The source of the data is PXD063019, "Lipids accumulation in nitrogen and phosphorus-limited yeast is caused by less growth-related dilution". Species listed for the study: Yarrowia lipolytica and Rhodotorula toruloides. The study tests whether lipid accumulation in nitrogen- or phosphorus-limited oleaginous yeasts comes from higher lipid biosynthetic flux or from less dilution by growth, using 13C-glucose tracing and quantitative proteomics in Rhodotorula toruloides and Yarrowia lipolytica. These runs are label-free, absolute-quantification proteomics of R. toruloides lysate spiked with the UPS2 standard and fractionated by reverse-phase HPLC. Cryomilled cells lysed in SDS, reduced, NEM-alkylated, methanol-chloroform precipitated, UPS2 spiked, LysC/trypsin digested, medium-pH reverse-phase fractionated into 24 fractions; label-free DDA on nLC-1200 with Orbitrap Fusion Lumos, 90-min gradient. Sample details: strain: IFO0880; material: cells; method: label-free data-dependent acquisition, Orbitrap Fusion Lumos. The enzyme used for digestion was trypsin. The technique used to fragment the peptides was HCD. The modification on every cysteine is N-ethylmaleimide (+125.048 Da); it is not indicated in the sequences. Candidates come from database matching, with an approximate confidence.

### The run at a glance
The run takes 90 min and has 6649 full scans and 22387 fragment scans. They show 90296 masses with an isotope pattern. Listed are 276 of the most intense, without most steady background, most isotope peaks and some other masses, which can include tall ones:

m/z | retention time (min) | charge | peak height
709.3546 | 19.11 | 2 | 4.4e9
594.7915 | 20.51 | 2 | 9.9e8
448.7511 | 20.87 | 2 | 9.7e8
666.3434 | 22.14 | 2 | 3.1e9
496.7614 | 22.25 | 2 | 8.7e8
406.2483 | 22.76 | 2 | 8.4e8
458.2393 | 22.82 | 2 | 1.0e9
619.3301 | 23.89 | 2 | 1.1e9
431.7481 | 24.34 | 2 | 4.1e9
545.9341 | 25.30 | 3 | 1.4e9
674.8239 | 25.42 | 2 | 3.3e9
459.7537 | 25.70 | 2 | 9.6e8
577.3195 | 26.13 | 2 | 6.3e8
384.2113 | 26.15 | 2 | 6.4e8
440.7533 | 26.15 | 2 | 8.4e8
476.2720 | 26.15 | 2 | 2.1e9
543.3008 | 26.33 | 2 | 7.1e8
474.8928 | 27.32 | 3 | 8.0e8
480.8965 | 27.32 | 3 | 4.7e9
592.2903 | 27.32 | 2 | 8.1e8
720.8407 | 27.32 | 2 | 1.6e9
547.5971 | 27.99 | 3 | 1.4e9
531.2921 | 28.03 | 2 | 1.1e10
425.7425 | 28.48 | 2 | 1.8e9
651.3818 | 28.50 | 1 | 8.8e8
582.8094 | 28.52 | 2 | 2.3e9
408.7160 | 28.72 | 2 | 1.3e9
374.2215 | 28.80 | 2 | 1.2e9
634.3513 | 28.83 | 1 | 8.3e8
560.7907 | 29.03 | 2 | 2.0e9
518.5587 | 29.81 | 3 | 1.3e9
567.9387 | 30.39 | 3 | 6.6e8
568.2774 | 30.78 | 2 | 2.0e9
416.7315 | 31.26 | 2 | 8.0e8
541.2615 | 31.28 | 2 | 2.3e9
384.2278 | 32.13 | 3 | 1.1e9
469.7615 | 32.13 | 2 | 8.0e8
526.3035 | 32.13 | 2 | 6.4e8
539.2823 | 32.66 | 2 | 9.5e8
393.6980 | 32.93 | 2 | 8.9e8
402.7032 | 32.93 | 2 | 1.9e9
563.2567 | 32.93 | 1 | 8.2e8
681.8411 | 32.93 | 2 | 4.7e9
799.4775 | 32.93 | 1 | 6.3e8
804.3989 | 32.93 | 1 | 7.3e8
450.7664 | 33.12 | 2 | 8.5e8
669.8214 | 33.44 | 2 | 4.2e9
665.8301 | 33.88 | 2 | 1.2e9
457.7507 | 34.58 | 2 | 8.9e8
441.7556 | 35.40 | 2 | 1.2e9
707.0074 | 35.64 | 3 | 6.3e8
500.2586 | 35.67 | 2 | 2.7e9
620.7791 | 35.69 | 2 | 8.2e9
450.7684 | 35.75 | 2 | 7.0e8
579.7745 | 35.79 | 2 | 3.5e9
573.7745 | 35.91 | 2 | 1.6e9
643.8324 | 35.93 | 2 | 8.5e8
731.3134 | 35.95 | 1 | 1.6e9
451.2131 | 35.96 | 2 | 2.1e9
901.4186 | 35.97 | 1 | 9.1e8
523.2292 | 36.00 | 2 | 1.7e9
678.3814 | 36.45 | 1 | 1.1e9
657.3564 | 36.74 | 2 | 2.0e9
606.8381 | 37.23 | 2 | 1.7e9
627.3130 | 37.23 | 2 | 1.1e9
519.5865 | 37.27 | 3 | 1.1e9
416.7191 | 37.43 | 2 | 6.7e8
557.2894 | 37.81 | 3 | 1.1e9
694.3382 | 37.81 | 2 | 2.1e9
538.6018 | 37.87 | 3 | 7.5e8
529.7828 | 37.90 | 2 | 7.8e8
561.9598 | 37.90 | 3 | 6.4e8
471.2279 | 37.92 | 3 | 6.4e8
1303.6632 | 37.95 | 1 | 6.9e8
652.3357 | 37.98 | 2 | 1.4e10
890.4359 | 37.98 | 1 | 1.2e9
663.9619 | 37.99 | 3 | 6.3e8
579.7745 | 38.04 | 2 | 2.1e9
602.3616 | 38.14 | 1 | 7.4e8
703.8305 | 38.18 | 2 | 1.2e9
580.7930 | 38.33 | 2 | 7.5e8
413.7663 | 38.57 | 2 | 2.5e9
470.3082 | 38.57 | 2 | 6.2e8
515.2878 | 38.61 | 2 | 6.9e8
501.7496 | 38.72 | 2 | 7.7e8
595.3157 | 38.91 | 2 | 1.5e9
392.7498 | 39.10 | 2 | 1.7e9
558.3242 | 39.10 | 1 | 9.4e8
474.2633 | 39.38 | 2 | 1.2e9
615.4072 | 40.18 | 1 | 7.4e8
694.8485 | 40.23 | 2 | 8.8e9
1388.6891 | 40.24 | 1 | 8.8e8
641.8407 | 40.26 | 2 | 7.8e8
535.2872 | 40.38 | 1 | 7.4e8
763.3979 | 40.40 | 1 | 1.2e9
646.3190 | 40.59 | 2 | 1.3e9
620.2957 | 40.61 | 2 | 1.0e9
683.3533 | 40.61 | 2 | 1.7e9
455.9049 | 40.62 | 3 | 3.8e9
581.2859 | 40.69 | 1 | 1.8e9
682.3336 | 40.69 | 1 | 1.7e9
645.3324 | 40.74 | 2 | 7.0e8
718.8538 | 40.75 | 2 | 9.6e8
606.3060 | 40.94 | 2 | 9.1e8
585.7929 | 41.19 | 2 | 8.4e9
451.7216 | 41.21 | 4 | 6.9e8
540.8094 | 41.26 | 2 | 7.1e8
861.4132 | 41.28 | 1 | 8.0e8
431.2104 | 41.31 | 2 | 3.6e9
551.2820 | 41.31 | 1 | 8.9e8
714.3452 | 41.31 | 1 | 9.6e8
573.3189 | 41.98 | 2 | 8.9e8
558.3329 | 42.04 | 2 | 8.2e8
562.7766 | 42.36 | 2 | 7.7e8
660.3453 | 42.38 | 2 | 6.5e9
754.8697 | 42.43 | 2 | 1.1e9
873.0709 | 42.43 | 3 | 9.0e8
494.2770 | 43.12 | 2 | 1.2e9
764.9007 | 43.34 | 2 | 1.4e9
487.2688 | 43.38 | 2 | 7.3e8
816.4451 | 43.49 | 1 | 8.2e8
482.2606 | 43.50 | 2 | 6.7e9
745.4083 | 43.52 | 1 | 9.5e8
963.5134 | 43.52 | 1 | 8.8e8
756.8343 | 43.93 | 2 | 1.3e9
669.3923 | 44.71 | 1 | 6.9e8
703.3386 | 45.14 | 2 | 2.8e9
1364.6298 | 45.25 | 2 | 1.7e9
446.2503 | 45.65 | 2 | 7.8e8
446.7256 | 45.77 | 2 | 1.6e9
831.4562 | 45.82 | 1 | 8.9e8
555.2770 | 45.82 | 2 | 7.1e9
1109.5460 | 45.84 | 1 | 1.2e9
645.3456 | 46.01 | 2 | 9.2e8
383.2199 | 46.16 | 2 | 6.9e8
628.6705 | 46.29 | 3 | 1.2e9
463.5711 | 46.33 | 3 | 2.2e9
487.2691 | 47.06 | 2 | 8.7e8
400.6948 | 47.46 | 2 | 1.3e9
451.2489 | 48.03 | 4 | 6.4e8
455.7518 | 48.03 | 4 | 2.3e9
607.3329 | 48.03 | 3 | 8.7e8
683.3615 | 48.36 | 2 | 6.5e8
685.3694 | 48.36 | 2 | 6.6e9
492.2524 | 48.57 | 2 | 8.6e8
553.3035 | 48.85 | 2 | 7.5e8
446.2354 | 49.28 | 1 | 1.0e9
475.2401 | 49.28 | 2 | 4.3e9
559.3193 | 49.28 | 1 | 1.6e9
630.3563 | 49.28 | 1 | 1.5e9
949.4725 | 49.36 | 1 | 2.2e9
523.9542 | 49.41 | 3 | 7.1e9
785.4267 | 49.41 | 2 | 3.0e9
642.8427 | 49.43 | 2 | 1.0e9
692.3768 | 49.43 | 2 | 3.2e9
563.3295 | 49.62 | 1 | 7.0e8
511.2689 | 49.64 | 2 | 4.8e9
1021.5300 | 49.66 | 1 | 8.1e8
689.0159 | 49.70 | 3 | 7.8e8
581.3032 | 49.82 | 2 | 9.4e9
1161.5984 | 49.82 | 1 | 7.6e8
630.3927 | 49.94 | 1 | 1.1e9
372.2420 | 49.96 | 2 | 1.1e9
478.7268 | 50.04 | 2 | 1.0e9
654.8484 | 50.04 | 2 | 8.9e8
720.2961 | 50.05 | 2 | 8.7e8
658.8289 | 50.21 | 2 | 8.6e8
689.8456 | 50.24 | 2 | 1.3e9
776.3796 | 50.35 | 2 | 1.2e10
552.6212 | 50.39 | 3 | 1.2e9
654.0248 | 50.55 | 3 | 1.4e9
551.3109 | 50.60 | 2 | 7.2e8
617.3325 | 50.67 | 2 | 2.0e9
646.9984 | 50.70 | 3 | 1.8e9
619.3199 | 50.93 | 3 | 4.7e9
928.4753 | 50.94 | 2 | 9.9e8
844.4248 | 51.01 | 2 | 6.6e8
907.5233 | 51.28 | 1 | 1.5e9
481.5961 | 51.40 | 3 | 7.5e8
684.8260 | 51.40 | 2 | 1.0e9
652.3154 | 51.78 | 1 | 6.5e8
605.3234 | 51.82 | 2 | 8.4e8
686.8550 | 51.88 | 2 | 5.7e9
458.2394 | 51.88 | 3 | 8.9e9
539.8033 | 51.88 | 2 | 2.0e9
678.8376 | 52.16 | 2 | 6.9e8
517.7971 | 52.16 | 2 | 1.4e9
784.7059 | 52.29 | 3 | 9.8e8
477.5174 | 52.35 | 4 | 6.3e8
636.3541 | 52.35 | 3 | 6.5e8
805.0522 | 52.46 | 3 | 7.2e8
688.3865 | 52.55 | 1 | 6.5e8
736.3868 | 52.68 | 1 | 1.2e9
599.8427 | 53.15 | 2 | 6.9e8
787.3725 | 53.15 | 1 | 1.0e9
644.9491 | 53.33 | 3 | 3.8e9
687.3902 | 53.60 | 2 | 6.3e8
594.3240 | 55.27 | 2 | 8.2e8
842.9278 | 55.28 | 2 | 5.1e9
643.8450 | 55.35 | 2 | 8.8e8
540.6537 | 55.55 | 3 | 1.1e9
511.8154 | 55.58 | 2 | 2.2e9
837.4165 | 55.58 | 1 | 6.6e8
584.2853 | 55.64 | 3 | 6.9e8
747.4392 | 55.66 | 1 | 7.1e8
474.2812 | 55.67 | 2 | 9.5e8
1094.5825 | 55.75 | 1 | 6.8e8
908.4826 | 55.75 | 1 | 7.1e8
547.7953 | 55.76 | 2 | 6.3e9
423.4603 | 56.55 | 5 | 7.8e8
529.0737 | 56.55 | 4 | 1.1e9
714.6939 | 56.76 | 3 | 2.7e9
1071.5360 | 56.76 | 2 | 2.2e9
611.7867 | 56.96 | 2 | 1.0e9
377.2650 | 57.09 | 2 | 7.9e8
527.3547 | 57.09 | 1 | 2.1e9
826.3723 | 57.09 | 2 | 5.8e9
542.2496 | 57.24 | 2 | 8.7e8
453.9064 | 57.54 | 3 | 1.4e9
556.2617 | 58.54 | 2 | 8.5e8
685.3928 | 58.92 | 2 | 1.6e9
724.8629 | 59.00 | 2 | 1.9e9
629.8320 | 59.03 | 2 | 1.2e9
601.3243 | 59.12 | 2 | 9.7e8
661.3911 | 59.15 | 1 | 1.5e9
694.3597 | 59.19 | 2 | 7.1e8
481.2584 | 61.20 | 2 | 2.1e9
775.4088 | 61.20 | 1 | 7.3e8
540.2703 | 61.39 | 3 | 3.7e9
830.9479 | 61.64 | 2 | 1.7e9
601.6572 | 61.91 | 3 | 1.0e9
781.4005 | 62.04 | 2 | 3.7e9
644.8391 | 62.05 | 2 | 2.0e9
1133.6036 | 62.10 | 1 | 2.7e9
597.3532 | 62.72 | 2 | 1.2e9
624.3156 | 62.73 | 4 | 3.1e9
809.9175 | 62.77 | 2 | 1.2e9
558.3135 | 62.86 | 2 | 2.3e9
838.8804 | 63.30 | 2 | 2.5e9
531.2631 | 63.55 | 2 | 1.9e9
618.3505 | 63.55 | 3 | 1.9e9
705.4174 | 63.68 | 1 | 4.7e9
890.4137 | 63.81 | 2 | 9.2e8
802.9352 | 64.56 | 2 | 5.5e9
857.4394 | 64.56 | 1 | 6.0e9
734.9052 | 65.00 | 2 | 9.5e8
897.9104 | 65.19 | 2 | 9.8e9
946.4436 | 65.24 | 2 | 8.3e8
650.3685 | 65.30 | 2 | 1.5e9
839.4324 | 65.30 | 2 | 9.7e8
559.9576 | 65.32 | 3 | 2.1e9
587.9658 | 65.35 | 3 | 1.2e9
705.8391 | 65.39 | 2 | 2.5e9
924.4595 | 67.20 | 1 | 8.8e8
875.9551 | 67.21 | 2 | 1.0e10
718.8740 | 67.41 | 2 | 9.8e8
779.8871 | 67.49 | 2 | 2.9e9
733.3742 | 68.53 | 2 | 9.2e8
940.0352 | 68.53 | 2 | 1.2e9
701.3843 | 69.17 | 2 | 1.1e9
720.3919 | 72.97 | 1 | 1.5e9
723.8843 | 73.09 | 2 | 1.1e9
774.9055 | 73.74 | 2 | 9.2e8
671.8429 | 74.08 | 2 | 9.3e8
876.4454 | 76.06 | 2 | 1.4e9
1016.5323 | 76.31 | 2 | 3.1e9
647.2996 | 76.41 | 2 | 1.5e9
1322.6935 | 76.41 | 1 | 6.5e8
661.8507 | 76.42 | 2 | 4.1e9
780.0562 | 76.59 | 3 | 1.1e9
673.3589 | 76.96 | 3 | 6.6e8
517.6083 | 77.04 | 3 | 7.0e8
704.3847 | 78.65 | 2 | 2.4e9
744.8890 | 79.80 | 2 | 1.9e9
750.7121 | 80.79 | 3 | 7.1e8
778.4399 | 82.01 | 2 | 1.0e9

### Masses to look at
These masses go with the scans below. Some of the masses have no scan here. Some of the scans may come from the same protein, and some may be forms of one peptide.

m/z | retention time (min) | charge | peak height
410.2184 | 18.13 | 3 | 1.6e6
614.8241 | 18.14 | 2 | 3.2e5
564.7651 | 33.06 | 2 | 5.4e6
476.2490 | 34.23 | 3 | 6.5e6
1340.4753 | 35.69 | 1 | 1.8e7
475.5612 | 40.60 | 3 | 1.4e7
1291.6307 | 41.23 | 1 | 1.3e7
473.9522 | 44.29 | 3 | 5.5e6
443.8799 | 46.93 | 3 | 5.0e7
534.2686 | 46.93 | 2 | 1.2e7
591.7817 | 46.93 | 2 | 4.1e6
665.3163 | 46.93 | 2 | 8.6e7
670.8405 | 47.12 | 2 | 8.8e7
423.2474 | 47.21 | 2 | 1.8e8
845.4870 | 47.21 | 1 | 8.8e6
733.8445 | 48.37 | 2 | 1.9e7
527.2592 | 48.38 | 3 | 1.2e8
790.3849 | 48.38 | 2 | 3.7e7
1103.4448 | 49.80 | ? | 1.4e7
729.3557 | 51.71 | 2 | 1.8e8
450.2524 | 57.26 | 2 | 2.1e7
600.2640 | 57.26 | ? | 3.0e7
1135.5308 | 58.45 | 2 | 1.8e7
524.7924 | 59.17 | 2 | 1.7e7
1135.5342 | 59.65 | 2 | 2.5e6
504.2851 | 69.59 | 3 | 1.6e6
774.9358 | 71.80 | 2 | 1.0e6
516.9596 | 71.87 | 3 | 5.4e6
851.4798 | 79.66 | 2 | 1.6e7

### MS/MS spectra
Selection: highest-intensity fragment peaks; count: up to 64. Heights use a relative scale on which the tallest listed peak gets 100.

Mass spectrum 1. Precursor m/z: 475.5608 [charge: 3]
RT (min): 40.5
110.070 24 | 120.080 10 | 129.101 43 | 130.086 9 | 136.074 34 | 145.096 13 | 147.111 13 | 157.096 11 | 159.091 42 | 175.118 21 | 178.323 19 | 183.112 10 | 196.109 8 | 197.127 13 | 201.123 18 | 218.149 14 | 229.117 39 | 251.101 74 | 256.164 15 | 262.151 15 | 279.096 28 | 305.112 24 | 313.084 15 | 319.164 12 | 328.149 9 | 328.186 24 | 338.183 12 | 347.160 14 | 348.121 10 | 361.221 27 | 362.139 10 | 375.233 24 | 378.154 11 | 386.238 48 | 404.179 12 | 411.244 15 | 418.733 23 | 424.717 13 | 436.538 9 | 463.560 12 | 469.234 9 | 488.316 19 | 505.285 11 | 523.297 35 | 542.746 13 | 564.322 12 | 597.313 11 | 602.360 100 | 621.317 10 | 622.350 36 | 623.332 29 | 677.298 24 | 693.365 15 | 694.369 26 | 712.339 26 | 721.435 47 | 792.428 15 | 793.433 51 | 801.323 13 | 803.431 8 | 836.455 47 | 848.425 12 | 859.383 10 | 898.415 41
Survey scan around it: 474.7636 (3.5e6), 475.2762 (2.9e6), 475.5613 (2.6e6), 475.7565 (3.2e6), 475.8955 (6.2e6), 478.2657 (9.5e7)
Matched peaks: no ion series assigned
Best candidate: unassigned

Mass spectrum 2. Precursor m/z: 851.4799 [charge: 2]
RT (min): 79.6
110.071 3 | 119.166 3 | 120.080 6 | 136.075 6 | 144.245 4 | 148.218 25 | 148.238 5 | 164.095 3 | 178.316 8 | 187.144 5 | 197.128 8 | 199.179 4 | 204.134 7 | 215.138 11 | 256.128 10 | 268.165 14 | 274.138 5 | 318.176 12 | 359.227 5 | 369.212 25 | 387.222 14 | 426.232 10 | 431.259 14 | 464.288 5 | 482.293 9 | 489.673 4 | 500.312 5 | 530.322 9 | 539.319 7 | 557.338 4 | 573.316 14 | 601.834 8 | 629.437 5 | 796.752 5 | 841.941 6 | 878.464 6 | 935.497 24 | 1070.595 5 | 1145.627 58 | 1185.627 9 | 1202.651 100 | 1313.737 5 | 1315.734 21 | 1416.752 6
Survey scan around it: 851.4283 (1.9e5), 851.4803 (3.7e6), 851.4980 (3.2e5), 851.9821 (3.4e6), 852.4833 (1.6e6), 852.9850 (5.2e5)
Matched peaks: 120.080: Imm-F, 187.144: a2+, 197.128: b2-H2O+, 204.134: y2+, 215.138: b2+, 256.128: int(TAT-H2O), 268.165: b3-H2O+, 274.138: int(TAT), 318.176: y3+, 359.227: a4+, 369.212: b4-H2O+, 387.222: b4+, 431.259: y4+, 482.293: b5-H2O+, 500.312: b5+, 530.322: y5+, 539.319: b6-H2O+, 573.316: y11++, 601.834: y12++, 878.464: y8+, 935.497: y9+, 1145.627: y11+, 1185.627: y12-NH3+, 1202.651: y12+, 1315.734: y13+
Best candidate: ITATLGPLGSNFVLNGK, probability 99%

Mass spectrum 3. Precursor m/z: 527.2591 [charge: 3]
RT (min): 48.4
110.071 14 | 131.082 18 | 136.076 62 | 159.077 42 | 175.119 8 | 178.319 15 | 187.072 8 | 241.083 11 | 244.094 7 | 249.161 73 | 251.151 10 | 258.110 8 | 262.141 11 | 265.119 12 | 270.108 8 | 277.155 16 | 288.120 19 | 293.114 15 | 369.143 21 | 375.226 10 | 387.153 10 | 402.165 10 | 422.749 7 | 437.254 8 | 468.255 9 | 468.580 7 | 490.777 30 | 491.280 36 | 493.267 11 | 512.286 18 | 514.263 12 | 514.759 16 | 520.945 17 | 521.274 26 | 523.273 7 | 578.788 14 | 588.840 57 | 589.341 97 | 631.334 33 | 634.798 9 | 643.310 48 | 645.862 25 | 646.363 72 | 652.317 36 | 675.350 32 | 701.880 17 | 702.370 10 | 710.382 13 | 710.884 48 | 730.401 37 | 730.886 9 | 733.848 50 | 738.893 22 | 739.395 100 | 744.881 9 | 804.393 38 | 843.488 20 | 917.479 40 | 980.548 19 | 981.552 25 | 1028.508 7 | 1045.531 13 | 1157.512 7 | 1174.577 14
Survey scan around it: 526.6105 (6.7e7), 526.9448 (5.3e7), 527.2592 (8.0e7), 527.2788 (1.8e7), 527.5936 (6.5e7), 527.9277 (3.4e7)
Matched peaks: 110.071: Imm-H, 136.076: Imm-Y, 249.161: a2+, 262.141: y2+, 277.155: b2+, 369.143: int(EEQ-H2O), 375.226: y3+, 387.153: int(EEQ), 512.286: y4+, 514.263: y8-H2O++, 514.759: y8-NH3++, 523.273: y8++, 578.788: y9-H2O++, 643.310: y10-H2O++, 652.317: y10++, 675.350: y5+, 733.848: y11++, 804.393: y6+, 917.479: y7+, 1028.508: y8-NH3+, 1045.531: y8+, 1174.577: y9+
Best candidate: LYEEQLEYHLDK, probability 99%

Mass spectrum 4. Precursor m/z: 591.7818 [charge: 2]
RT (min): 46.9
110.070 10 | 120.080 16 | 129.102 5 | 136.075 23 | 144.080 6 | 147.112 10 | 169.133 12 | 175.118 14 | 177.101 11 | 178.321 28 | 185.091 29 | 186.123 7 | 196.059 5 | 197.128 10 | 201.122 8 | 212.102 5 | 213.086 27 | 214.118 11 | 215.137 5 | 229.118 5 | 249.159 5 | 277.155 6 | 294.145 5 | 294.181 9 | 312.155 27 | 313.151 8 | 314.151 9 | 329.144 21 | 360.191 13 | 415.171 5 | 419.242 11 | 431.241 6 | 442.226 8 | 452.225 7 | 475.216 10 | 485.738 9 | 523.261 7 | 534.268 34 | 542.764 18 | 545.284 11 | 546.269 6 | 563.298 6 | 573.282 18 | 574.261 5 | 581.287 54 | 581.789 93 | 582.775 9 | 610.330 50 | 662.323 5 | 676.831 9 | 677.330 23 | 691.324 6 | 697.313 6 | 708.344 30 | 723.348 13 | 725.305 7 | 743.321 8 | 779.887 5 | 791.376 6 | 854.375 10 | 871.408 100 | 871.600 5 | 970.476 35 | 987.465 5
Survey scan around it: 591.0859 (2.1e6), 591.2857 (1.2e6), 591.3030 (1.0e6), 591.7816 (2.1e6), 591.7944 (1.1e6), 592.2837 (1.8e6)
Matched peaks: 110.070: Imm-H, 120.080: Imm-F, 129.102: y1-H2O+, 136.075: Imm-Y, 147.112: y1+, 169.133: int(PV-CO), 185.091: a2+, 197.128: int(PV), 213.086: b2+, 277.155: y2-NH3+, 294.145: b3-H2O+, 294.181: y2+, 312.155: b3+, 360.191: int(PVY), 415.171: int(YNH), 431.241: y3+, 475.216: b4+, 485.738: y7++, 534.268: y8++, 545.284: y4+, 582.775: precursor-H2O++, 691.324: y5-NH3+, 708.344: y5+, 854.375: y6-NH3+, 871.408: y6+, 970.476: y7+
Best candidate: DPVYYNHFK, probability 99%

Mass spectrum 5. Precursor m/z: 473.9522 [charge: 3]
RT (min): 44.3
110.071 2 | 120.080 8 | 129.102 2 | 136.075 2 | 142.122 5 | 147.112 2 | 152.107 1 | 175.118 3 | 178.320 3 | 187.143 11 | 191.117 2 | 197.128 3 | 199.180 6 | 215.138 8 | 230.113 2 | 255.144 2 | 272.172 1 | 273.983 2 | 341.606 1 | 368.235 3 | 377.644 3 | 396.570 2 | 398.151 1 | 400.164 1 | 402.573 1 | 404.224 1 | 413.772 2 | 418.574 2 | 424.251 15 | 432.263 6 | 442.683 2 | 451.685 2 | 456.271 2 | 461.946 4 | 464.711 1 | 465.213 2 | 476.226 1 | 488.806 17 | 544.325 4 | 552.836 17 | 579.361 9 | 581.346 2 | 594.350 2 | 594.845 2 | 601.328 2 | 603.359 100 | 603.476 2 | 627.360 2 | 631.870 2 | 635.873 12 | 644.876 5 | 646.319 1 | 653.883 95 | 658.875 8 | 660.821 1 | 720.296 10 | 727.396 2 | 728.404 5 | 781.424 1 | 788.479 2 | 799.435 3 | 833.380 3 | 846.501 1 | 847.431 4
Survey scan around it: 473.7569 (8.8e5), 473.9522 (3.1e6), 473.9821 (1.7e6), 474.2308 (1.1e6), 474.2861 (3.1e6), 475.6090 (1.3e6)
Matched peaks: 175.118: y1+, 187.143: a2+, 197.128: b2-H2O+, 215.138: b2+, 230.113: int(TQ), 255.144: y2-NH3+, 272.172: y2+, 368.235: y6++, 402.573: y10+++, 432.263: y7++, 488.806: y8++, 544.325: y9-NH3++, 552.836: y9++, 579.361: y5+, 594.350: y10-H2O++, 594.845: y10-NH3++, 603.359: y10++, 644.876: y11-H2O++, 653.883: y11++, 846.501: y7-NH3+
Best candidate: ITTQLQRPPLPR, probability 99%

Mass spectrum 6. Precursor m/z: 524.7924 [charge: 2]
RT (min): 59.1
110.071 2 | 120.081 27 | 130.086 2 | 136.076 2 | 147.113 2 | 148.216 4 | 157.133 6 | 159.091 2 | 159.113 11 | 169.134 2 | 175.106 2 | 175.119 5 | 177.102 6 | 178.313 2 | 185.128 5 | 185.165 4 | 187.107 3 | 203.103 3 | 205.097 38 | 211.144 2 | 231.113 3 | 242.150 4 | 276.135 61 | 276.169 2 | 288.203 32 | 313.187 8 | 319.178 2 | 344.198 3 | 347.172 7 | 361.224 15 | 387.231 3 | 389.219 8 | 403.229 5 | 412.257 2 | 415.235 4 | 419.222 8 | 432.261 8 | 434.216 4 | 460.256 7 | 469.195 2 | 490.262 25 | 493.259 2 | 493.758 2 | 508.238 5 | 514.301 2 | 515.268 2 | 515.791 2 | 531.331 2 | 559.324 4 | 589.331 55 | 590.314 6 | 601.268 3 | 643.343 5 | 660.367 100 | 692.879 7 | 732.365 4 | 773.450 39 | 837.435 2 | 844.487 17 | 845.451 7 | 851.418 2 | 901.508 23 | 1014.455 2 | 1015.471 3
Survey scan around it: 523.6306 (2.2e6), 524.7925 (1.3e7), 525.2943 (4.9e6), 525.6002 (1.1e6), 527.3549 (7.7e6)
Matched peaks: 120.081: Imm-F, 157.133: int(AL-CO), 159.113: int(VS-CO), 175.119: y1+, 177.102: a2+, 185.128: int(AL), 187.107: int(VS), 205.097: b2+, 242.150: int(GAL), 276.135: b3+, 288.203: y2+, 313.187: int(GALA), 361.224: a4+, 387.231: y7++, 389.219: b4+, 403.229: y3+, 432.261: a5+, 460.256: b5+, 490.262: y4+, 515.791: precursor-H2O++, 531.331: a6+, 559.324: b6+, 589.331: y5+, 643.343: y6-NH3+, 660.367: y6+, 773.450: y7+, 844.487: y8+, 901.508: y9+
Best candidate: FGALAVSDLR, probability 99%

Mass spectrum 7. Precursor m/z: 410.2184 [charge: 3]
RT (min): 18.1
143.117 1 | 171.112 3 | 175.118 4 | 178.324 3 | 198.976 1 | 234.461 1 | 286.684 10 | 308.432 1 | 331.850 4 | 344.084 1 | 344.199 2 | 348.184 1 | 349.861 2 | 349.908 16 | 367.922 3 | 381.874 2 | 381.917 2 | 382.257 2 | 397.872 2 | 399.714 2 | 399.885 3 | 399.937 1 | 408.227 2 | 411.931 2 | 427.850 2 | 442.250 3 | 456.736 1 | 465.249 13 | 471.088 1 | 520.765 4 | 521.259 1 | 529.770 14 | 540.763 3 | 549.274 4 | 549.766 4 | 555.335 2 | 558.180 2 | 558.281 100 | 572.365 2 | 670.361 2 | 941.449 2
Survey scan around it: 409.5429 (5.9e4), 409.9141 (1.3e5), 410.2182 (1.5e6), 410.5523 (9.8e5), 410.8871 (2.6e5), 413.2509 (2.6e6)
Matched peaks: 143.117: a2+, 171.112: b2+, 175.118: y1+, 286.684: y4++, 344.199: y5++, 399.714: y6-NH3++, 408.227: y6++, 442.250: y3-NH3+, 456.736: y7-NH3++, 465.249: y7++, 520.765: y8-H2O++, 521.259: y8-NH3++, 529.770: y8++, 549.274: y9-H2O++, 549.766: y9-NH3++, 555.335: y4-NH3+, 558.281: y9++, 572.365: y4+, 670.361: y5-NH3+
Best candidate: LGENQDLQRR, probability 99%

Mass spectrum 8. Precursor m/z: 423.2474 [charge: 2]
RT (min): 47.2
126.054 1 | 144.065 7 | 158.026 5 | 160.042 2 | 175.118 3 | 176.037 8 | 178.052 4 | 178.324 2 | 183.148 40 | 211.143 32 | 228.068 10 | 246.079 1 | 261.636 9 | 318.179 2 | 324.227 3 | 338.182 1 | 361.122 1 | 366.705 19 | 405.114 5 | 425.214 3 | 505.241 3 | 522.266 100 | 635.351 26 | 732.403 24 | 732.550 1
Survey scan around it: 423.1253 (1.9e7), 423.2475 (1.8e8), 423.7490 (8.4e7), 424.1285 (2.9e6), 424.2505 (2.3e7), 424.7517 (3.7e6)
Matched peaks: 175.118: y1+, 183.148: a2+, 211.143: b2+, 261.636: y4++, 318.179: y5++, 324.227: b3+, 338.182: y2+, 366.705: y6++, 425.214: y3+, 505.241: y4-NH3+, 522.266: y4+, 635.351: y5+, 732.403: y6+
Best candidate: LPLPSYR, probability 99%

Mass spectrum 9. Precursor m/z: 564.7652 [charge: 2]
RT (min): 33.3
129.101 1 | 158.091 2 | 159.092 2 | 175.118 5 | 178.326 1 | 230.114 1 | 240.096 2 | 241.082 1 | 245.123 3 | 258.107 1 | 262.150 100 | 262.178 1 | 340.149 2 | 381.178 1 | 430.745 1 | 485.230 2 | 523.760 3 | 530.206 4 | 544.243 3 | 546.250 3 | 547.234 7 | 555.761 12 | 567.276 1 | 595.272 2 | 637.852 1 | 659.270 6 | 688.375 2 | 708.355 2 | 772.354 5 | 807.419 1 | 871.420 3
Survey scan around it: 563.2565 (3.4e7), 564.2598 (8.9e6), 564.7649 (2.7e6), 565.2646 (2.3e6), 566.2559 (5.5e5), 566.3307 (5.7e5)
Matched peaks: 129.101: y1-H2O+, 230.114: a2+, 240.096: b2-H2O+, 241.082: b2-NH3+, 258.107: b2+, 340.149: b3-NH3+, 381.178: y3+, 544.243: y4+, 555.761: precursor-H2O++, 567.276: b5-H2O+, 595.272: y5-CH4SO+, 659.270: y5+, 708.355: y6-CH4SO+, 772.354: y6+, 807.419: y7-CH4SO+, 871.420: y7+
Best candidate: QEVLDYM[+15.9949]SK, probability 99%

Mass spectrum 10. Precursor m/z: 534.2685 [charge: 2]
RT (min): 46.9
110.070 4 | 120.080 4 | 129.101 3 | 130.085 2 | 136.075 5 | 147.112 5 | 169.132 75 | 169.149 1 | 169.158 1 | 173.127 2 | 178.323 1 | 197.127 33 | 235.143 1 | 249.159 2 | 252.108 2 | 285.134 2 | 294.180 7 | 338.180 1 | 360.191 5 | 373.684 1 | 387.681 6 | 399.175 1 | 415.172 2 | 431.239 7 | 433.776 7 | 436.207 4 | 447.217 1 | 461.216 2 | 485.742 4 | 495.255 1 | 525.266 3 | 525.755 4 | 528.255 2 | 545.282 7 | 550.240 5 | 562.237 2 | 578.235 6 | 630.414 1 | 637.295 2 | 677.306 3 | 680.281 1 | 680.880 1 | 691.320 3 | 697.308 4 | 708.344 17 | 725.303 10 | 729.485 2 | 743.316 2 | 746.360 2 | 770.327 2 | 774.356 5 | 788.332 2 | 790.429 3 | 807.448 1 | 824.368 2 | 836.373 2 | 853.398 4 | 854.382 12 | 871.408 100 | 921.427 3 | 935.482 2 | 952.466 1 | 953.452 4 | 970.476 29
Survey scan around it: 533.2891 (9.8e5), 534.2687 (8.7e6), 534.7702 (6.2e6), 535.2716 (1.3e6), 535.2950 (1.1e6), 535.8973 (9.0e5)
Relative to scan 4, the neutral mass is about 115.03 Da lighter. The two peak together, so the shorter may have broken off the longer in the ion source. Recurring here: that scan's y1+, y2+, y3+, y4+, y5+, y6+, y7+ and y7++. Moved by the same mass: that scan's b3+ to 197.127 (b2+ here), b4+ to 360.191 (b3+ here).
Matched peaks: 110.070: Imm-H, 120.080: Imm-F, 129.101: y1-H2O+, 130.085: y1-NH3+, 136.075: Imm-Y, 147.112: y1+, 169.132: a2+, 197.127: b2+, 252.108: int(NH), 285.134: int(HF), 294.180: y2+, 360.191: b3+, 387.681: b6++, 399.175: int(NHF), 415.172: int(YNH), 431.239: y3+, 436.207: y6++, 461.216: b7++, 485.742: y7++, 525.266: precursor-H2O++, 525.755: precursor-NH3++, 528.255: y4-NH3+, 545.282: y4+, 562.237: int(YNHF), 578.235: int(YYNH), 637.295: b5+, 691.320: y5-NH3+, 708.344: y5+, 746.360: a6+, 774.356: b6+, 854.382: y6-NH3+, 871.408: y6+, 921.427: b7+, 953.452: y7-NH3+, 970.476: y7+
Best candidate: PVYYNHFK, probability 99%

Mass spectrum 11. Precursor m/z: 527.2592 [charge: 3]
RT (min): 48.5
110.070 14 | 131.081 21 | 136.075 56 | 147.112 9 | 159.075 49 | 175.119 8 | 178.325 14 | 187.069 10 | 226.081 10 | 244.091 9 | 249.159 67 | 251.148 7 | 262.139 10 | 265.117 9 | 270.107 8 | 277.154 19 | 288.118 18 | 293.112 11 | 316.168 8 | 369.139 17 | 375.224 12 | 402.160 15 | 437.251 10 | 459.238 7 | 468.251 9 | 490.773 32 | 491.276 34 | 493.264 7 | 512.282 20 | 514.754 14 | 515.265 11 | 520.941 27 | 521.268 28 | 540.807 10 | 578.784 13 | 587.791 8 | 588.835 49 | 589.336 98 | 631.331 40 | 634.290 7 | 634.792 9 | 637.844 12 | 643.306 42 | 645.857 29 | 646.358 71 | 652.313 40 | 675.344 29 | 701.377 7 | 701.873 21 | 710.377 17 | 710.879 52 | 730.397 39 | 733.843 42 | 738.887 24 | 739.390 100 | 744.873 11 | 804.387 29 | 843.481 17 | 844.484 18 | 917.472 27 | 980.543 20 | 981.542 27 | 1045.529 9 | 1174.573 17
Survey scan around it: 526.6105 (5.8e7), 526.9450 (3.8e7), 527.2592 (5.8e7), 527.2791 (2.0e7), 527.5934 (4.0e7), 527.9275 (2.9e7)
The same precursor as scan 3 and at about the same time. The peaks in common include scan 3's y4+, y5+, y6+, y7+, y8+, y9+, y10++ and y11++.
Matched peaks: 110.070: Imm-H, 136.075: Imm-Y, 147.112: y1+, 249.159: a2+, 262.139: y2+, 277.154: b2+, 375.224: y3+, 459.238: y7++, 512.282: y4+, 514.754: y8-NH3++, 578.784: y9-H2O++, 587.791: y9++, 643.306: y10-H2O++, 652.313: y10++, 675.344: y5+, 733.843: y11++, 804.387: y6+, 917.472: y7+, 1045.529: y8+, 1174.573: y9+
Best candidate: LYEEQLEYHLDK, probability 99%

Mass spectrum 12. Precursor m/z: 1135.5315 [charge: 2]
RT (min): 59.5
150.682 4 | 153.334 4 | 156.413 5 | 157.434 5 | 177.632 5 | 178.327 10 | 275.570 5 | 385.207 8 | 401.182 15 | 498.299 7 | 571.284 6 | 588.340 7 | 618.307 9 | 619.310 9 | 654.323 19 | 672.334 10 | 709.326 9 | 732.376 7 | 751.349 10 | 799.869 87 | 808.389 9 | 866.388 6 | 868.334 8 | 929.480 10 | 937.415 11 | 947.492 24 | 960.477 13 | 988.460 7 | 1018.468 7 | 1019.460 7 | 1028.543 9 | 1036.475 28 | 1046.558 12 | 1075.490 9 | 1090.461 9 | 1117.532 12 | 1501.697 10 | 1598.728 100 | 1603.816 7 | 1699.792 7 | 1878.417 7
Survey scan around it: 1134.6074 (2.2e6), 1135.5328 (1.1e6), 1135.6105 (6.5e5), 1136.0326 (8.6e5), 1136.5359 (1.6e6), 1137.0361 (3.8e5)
Matched peaks: 401.182: b3+, 571.284: b5+, 654.323: b6-H2O+, 672.334: b6+, 751.349: y17++, 799.869: y18++, 960.477: y12+, 1075.490: y13+, 1501.697: y17+, 1598.728: y18+, 1699.792: y19+
Best candidate: VWDVATPPAEEDGGDASGGLAGAK, probability 90%

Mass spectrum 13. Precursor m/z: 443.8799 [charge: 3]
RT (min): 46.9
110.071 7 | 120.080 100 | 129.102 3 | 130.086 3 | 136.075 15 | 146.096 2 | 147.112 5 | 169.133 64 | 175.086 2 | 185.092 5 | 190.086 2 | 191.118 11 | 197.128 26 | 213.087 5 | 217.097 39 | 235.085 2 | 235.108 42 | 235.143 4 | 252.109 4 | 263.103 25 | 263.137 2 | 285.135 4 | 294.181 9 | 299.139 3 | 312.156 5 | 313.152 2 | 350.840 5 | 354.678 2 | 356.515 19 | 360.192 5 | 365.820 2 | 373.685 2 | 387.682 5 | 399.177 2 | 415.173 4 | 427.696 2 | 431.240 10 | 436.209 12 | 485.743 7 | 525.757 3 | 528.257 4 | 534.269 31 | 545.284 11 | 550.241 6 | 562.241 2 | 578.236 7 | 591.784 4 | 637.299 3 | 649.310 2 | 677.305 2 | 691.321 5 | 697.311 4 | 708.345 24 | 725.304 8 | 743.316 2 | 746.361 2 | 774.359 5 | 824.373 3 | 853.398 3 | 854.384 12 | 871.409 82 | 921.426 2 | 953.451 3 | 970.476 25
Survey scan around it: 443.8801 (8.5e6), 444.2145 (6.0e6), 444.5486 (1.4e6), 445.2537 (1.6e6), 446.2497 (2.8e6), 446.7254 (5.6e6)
Compared with scan 4, this peptide measures about 147.07 Da heavier. The two peak together, so the shorter may have broken off the longer in the ion source. The peaks in common include scan 4's y2+, y3+, y4+, y5+, y6+, y7+, y7++ and y8++.
Matched peaks: 110.071: Imm-H, 120.080: Imm-F, 129.102: y1-H2O+, 130.086: y1-NH3+, 136.075: Imm-Y, 147.112: y1+, 169.133: int(PV-CO), 185.092: int(DP-CO), 197.128: int(PV), 213.087: int(DP), 235.108: a2+, 235.143: int(VY-CO), 252.109: int(NH), 263.103: b2+, 263.137: int(VY), 285.135: int(HF), 294.181: y2+, 312.156: int(DPV), 354.678: y5++, 356.515: y8+++, 360.192: int(PVY), 399.177: int(NHF), 415.173: int(YNH), 427.696: y6-NH3++, 431.240: y3+, 436.209: y6++, 485.743: y7++, 525.757: y8-NH3++, 528.257: y4-NH3+, 534.269: y8++, 545.284: y4+, 562.241: int(YNHF), 578.236: int(YYNH), 591.784: y9++, 637.299: int(PVYYN), 691.321: y5-NH3+, 708.345: y5+, 774.359: int(PVYYNH), 854.384: y6-NH3+, 871.409: y6+, 953.451: y7-NH3+, 970.476: y7+
Best candidate: FDPVYYNHFK, probability 99%

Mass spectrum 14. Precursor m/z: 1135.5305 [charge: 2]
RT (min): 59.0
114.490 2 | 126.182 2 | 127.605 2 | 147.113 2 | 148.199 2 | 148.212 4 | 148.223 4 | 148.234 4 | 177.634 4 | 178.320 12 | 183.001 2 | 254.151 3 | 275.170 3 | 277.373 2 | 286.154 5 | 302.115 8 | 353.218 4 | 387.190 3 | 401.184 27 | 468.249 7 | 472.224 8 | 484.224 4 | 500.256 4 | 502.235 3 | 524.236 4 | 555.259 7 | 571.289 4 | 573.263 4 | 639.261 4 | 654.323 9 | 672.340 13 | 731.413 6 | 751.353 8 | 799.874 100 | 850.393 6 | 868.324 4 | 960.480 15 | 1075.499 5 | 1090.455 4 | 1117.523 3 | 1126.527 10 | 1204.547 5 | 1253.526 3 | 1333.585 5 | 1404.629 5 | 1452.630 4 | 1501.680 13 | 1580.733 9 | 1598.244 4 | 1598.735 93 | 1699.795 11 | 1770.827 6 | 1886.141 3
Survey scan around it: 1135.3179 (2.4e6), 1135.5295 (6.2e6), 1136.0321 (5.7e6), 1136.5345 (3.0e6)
Same precursor as scan 12. The peaks in common include scan 12's b6+, y12+, y13+, y17+, y17++, y18+, y18++ and y19+.
Matched peaks: 147.113: y1+, 275.170: y3+, 286.154: b2+, 302.115: int(WD), 387.190: int(DVAT), 401.184: b3+, 472.224: y12-NH3++, 500.256: b4+, 524.236: int(PPAEE), 571.289: b5+, 639.261: int(PPAEED), 654.323: b6-H2O+, 672.340: b6+, 731.413: y9+, 751.353: y17++, 799.874: y18++, 850.393: y19++, 960.480: y12+, 1075.499: y13+, 1126.527: precursor-H2O++, 1204.547: y14+, 1333.585: y15+, 1404.629: y16+, 1501.680: y17+, 1580.733: y18-H2O+, 1598.735: y18+, 1699.795: y19+, 1770.827: y20+
Best candidate: VWDVATPPAEEDGGDASGGLAGAK, probability 99%

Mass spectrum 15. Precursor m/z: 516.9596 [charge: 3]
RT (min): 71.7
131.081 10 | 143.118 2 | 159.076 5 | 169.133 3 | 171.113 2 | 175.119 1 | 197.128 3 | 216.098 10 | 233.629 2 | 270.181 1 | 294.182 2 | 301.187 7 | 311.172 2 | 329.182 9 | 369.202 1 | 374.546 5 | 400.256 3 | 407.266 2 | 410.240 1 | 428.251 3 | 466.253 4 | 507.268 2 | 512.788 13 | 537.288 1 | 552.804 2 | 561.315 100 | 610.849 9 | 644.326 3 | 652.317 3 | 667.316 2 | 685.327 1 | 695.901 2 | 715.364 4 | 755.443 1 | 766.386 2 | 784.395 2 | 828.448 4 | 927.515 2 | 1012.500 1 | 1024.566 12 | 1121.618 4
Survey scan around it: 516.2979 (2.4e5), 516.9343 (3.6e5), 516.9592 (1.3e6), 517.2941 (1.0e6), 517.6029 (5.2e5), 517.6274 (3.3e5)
Matched peaks: 131.081: a2+, 143.118: int(GL-CO), 159.076: b2+, 169.133: int(VP-CO), 171.113: int(GL), 175.119: y1+, 197.128: int(VP), 216.098: b3+, 270.181: int(GLV), 294.182: int(VPP), 301.187: a4+, 311.172: b4-H2O+, 329.182: b4+, 400.256: a5+, 407.266: int(LVPP), 410.240: b5-H2O+, 428.251: b5+, 507.268: y4+, 512.788: y9++, 552.804: y10-NH3++, 561.315: y10++, 610.849: y11++, 644.326: y5+, 695.901: y13++, 715.364: y6+, 828.448: y7+, 927.515: y8+, 1024.566: y9+, 1121.618: y10+
Best candidate: SAGLVPPVIAHFANR, probability 99%

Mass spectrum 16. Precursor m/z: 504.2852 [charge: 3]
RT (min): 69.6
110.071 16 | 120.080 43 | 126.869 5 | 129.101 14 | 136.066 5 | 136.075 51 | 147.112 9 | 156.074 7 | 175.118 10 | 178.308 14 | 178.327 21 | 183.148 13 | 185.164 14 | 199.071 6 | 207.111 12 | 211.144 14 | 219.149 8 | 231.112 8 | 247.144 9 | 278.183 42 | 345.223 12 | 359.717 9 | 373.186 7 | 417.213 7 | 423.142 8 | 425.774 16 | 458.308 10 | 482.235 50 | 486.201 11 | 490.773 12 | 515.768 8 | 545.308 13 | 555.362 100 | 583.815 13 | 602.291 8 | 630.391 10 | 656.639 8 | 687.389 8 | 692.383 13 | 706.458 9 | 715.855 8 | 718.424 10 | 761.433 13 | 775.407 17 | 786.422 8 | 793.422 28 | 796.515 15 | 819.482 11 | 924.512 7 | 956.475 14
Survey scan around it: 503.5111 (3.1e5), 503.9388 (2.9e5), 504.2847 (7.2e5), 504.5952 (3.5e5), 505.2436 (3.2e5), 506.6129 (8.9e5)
Matched peaks: 120.080: Imm-F, 136.075: Imm-Y, 175.118: y1+, 183.148: int(PL-CO), 211.144: int(PL), 219.149: int(VF-CO), 247.144: int(VF), 278.183: y5++, 345.223: y3+, 359.717: y6++, 417.213: int(YGPV), 458.308: y4+, 545.308: b5+, 555.362: y5+, 583.815: b10++, 692.383: b6+, 718.424: y6+, 775.407: b7-H2O+, 793.422: b7+, 819.482: y7+, 956.475: b8+
Best candidate: KYGPVFTYPLLGR, probability 99%

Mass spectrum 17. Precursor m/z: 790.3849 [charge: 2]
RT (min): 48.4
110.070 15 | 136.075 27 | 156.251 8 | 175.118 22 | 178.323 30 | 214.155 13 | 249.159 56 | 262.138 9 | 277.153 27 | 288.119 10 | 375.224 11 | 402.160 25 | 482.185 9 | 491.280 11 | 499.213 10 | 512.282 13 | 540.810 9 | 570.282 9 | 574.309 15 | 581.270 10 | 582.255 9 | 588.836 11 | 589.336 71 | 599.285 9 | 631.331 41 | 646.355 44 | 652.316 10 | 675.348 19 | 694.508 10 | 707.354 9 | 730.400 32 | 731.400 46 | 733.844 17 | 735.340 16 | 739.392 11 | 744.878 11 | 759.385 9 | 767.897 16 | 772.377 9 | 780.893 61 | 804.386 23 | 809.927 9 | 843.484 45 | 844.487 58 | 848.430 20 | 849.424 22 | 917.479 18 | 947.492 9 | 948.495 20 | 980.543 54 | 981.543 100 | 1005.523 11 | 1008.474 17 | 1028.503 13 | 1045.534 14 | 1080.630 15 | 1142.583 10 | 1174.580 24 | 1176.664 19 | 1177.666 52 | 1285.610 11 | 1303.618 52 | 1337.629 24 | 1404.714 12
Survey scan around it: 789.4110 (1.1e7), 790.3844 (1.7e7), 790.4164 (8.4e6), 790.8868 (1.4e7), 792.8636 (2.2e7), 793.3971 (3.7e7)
The same neutral mass as scan 3, at another charge and at about the same time. Recurring here: that scan's y4+, y5+, y6+, y7+, y8+, y9+, y10++ and y11++.
Matched peaks: 110.070: Imm-H, 136.075: Imm-Y, 249.159: a2+, 262.138: y2+, 277.153: b2+, 375.224: y3+, 512.282: y4+, 652.316: y10++, 675.348: y5+, 733.844: y11++, 804.386: y6+, 917.479: y7+, 1028.503: y8-NH3+, 1045.534: y8+, 1174.580: y9+, 1285.610: y10-H2O+, 1303.618: y10+
Best candidate: LYEEQLEYHLDK, probability 99%

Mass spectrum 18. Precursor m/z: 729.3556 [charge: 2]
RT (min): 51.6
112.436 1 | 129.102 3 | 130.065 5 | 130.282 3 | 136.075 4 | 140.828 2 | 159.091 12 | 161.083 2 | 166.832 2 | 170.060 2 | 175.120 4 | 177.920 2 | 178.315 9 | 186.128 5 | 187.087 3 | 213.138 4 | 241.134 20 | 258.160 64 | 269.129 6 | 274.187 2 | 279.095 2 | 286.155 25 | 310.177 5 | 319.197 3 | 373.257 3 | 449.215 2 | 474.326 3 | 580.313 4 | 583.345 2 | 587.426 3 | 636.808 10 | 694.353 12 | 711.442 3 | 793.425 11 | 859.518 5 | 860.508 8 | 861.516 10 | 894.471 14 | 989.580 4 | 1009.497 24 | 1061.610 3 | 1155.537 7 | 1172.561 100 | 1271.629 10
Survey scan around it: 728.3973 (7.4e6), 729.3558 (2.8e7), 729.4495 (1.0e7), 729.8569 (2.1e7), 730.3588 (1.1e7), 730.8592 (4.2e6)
Matched peaks: 129.102: y1-H2O+, 136.075: Imm-Y, 159.091: Imm-W, 258.160: a2+, 286.155: b2+, 310.177: y2+, 449.215: b3+, 580.313: y5+, 694.353: y6+, 793.425: y7+, 894.471: y8+, 1009.497: y9+, 1155.537: y10-NH3+, 1172.561: y10+, 1271.629: y11+
Best candidate: WVYDTVNNGVYK, probability 99%

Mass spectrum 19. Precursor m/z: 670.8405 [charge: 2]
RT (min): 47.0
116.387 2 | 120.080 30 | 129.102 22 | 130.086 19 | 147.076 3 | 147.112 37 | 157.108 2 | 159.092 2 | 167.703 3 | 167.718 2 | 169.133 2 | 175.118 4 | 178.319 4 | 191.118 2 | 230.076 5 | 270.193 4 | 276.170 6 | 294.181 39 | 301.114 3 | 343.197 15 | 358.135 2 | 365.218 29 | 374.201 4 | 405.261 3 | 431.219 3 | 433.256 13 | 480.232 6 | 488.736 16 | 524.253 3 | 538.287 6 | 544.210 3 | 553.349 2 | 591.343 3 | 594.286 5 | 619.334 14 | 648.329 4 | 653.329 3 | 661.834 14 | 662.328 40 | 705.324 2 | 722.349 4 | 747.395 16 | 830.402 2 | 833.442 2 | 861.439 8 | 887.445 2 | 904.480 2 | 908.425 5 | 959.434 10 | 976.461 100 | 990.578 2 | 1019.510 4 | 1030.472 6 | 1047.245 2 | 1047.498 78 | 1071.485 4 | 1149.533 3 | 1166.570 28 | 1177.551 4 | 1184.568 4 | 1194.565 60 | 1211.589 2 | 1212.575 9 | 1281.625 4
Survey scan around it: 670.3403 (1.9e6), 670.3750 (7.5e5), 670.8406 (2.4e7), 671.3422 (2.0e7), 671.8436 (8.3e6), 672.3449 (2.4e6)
Matched peaks: 120.080: Imm-F, 129.102: y1-H2O+, 130.086: y1-NH3+, 147.112: y1+, 159.092: Imm-W, 230.076: int(ND), 270.193: b2+, 276.170: y2-H2O+, 294.181: y2+, 301.114: int(NDA), 358.135: int(QND), 365.218: y3+, 374.201: b5++, 405.261: a3+, 431.219: b6++, 433.256: b3+, 488.736: b7++, 524.253: b8++, 591.343: a4+, 594.286: y5+, 619.334: b4+, 661.834: precursor-H2O++, 662.328: precursor-NH3++, 705.324: y6-NH3+, 722.349: y6+, 747.395: b5+, 833.442: a6+, 861.439: b6+, 908.425: y7+, 959.434: b7-NH3+, 976.461: b7+, 1019.510: a8+, 1030.472: b8-NH3+, 1047.498: b8+, 1071.485: y8+, 1166.570: y9-H2O+, 1177.551: b9-NH3+, 1184.568: y9+, 1194.565: b9+
Best candidate: RLYWQNDAFK, probability 99%

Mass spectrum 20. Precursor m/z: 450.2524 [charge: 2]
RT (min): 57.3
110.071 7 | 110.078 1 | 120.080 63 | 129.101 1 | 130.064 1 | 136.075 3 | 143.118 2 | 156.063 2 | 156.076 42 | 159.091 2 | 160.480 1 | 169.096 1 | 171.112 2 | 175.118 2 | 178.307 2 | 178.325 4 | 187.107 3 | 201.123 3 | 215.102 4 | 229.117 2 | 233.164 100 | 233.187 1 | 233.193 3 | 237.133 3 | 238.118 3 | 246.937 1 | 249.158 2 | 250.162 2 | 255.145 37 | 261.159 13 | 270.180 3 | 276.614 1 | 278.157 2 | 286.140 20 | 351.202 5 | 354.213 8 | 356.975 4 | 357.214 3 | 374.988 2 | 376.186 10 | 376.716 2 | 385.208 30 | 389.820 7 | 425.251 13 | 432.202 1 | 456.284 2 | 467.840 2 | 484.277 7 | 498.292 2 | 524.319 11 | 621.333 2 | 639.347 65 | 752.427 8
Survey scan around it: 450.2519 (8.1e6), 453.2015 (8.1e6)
Matched peaks: 110.071: Imm-H, 120.080: Imm-F, 143.118: int(VA-CO), 156.076: y1+, 171.112: int(VA), 187.107: int(DV-CO), 201.123: int(ID-CO), 215.102: int(DV), 229.117: int(ID), 233.164: a2+, 237.133: y2-H2O+, 255.145: y2+, 261.159: b2+, 270.180: int(VAV), 286.140: int(DVA), 354.213: y3+, 376.186: b3+, 376.716: y7++, 385.208: int(DVAV), 425.251: y4+, 524.319: y5+, 621.333: y6-H2O+, 639.347: y6+, 752.427: y7+
Best candidate: FIDVAVVH, probability 99%

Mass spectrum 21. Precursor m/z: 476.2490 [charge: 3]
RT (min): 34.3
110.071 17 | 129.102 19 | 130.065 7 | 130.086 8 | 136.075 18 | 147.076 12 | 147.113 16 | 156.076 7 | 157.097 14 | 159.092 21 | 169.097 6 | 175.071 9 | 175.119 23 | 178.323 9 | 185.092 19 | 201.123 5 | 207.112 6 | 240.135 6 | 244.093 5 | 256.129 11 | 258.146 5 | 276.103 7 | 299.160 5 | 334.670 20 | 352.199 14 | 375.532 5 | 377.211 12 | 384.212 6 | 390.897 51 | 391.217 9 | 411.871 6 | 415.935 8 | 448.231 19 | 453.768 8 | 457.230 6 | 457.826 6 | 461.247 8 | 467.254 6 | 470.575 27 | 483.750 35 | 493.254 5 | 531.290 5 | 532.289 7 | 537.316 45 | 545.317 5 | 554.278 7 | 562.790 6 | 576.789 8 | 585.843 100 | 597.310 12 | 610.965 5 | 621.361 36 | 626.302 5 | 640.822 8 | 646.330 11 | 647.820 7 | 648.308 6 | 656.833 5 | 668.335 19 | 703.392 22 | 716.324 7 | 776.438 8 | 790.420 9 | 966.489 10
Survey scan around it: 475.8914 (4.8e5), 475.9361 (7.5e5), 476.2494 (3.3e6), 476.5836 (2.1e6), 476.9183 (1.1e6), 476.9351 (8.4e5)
Matched peaks: 110.071: Imm-H, 129.102: y1-H2O+, 130.086: y1-NH3+, 136.075: Imm-Y, 147.113: y1+, 159.092: Imm-W, 258.146: y2-NH3+, 334.670: b5++, 448.231: b7++, 457.230: b3+, 461.247: y3+, 470.575: precursor-NH3+++, 483.750: b8++, 532.289: y4+, 554.278: b4+, 576.789: b9++, 640.822: b10++, 646.330: y5+, 668.335: b5+, 966.489: b8+
Best candidate: HRYPNLNAWQK, probability 99%

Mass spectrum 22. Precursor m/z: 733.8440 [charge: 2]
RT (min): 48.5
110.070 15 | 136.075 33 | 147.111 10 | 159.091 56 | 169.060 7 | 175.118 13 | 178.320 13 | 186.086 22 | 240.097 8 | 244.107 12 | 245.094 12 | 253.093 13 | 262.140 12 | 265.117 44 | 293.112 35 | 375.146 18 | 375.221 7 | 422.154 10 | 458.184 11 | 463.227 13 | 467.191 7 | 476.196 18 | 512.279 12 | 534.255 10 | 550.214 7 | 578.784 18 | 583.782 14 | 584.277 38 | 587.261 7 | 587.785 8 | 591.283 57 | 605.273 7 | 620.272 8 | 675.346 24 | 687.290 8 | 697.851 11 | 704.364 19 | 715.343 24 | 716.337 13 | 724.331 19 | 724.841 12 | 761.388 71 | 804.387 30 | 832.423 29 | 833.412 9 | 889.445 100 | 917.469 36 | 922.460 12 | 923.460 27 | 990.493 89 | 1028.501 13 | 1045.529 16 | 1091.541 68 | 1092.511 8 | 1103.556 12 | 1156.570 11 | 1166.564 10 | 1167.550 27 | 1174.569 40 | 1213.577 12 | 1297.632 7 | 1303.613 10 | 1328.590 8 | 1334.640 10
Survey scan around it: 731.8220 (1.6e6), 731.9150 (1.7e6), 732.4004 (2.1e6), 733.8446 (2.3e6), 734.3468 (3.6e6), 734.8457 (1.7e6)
Compared with scan 17, this peptide measures about 113.08 Da lighter. Recurring here: scan 17's y3+, y4+, y5+, y6+, y7+, y8+, y9+ and y10+.
Matched peaks: 110.070: Imm-H, 136.075: Imm-Y, 147.111: y1+, 262.140: y2+, 265.117: a2+, 293.112: b2+, 375.221: y3+, 422.154: b3+, 512.279: y4+, 534.255: int(QLEY), 550.214: b4+, 578.784: y9-H2O++, 587.785: y9++, 675.346: y5+, 724.841: precursor-H2O++, 804.387: y6+, 917.469: y7+, 1028.501: y8-NH3+, 1045.529: y8+, 1156.570: y9-H2O+, 1174.569: y9+, 1303.613: y10+
Best candidate: YEEQLEYHLDK, probability 99%

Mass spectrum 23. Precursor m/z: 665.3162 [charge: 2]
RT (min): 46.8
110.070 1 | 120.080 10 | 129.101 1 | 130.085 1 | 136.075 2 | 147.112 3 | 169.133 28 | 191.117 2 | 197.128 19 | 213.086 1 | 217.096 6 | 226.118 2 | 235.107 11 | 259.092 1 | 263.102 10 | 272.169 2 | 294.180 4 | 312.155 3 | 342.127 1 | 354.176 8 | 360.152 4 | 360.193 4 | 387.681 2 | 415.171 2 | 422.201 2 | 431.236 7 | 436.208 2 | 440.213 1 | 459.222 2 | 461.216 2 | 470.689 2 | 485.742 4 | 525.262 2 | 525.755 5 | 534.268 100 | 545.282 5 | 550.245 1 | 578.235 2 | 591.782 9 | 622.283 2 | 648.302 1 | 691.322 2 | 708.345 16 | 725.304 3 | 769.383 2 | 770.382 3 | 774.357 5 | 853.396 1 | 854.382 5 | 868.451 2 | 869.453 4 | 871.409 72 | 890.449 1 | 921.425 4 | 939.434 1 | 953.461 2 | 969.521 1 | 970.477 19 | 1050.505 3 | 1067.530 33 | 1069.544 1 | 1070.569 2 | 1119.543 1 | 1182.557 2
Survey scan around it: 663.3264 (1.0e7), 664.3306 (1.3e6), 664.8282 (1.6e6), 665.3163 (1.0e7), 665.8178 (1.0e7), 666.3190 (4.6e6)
Same neutral mass as scan 13, at another charge and at about the same time. The peaks in common include scan 13's y4+, y5+, y6+, y6++, y7+, y7++, y8++ and y9++.
Matched peaks: 110.070: Imm-H, 120.080: Imm-F, 129.101: y1-H2O+, 130.085: y1-NH3+, 136.075: Imm-Y, 147.112: y1+, 169.133: int(PV-CO), 197.128: int(PV), 213.086: int(DP), 235.107: a2+, 263.102: b2+, 294.180: y2+, 312.155: int(DPV), 360.152: b3+, 360.193: int(PVY), 415.171: int(YNH), 431.236: y3+, 436.208: y6++, 459.222: b4+, 485.742: y7++, 525.755: y8-NH3++, 534.268: y8++, 545.282: y4+, 578.235: int(YYNH), 591.782: y9++, 622.283: b5+, 691.322: y5-NH3+, 708.345: y5+, 774.357: int(PVYYNH), 854.382: y6-NH3+, 871.409: y6+, 970.477: y7+, 1050.505: y8-NH3+, 1067.530: y8+, 1182.557: y9+
Best candidate: FDPVYYNHFK, probability 99%

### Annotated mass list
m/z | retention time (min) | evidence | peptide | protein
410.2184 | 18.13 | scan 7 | LGENQDLQRR | Cytochrome P450 (A0A0K3CAX2)
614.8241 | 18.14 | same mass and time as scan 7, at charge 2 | LGENQDLQRR | Cytochrome P450 (A0A0K3CAX2)
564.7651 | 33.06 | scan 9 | QEVLDYM[+15.9949]SK | Cytochrome P450 (A0A0K3CAX2)
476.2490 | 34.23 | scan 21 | HRYPNLNAWQK | Glutathione-S-transferase (A0A0K3CPH2)
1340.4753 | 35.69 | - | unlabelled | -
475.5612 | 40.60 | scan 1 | unlabelled | -
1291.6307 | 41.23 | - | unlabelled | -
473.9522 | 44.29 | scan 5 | ITTQLQRPPLPR | TFIID and SAGA subunit (A0A2T0AEN7)
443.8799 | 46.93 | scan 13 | FDPVYYNHFK | Glutathione-S-transferase (A0A0K3CPH2)
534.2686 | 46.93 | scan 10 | PVYYNHFK | Glutathione-S-transferase (A0A0K3CPH2)
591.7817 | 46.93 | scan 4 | DPVYYNHFK | Glutathione-S-transferase (A0A0K3CPH2)
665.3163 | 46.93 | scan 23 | FDPVYYNHFK | Glutathione-S-transferase (A0A0K3CPH2)
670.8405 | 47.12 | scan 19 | RLYWQNDAFK | Glutathione-S-transferase (A0A0K3CPH2)
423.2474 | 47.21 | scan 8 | LPLPSYR | Cytochrome P450 (A0A0K3CAX2)
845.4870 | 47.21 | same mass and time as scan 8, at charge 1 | LPLPSYR | Cytochrome P450 (A0A0K3CAX2)
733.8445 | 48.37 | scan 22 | YEEQLEYHLDK | Cytochrome P450 (A0A0K3CAX2)
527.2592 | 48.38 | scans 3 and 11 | LYEEQLEYHLDK | Cytochrome P450 (A0A0K3CAX2)
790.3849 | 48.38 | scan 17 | LYEEQLEYHLDK | Cytochrome P450 (A0A0K3CAX2)
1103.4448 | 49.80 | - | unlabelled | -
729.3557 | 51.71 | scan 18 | WVYDTVNNGVYK | Glutathione-S-transferase (A0A0K3CPH2)
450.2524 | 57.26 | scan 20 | FIDVAVVH | Glutathione-S-transferase (A0A0K3CPH2)
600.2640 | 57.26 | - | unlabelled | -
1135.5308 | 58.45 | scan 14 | VWDVATPPAEEDGGDASGGLAGAK | TFIID and SAGA subunit (A0A2T0AEN7)
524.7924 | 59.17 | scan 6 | FGALAVSDLR | TFIID and SAGA subunit (A0A2T0AEN7)
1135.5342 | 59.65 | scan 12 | VWDVATPPAEEDGGDASGGLAGAK | TFIID and SAGA subunit (A0A2T0AEN7)
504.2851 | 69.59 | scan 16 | KYGPVFTYPLLGR | Cytochrome P450 (A0A0K3CAX2)
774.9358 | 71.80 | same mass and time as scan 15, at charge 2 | SAGLVPPVIAHFANR | TFIID and SAGA subunit (A0A2T0AEN7)
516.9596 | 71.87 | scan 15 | SAGLVPPVIAHFANR | TFIID and SAGA subunit (A0A2T0AEN7)
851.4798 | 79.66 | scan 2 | ITATLGPLGSNFVLNGK | Cytochrome P450 (A0A0K3CAX2)

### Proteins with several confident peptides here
- Scans 2, 3, 7, 8, 9, 11, 16, 17 and 22: 7 peptides of Cytochrome P450 (FGENESH: predicted gene_3.89, A0A0K3CAX2). These scans cover residues 69-81, 83-99, 155-163, 229-235 and 312-333 of its 535 residues.
- Scans 4, 10, 13, 18, 19, 20, 21 and 23: 7 peptides of Glutathione-S-transferase (FGENESH: predicted gene_18.41, A0A0K3CPH2). These scans cover residues 82-89, 209-220, 273-282 and 290-310 of its 346 residues.
- Scans 5, 6, 12, 14 and 15: 4 peptides of TFIID and SAGA subunit (AAT19DRAFT_13475, A0A2T0AEN7). These scans cover residues 754-777, 1112-1123, 1448-1457 and 1553-1567 of its 1967 residues.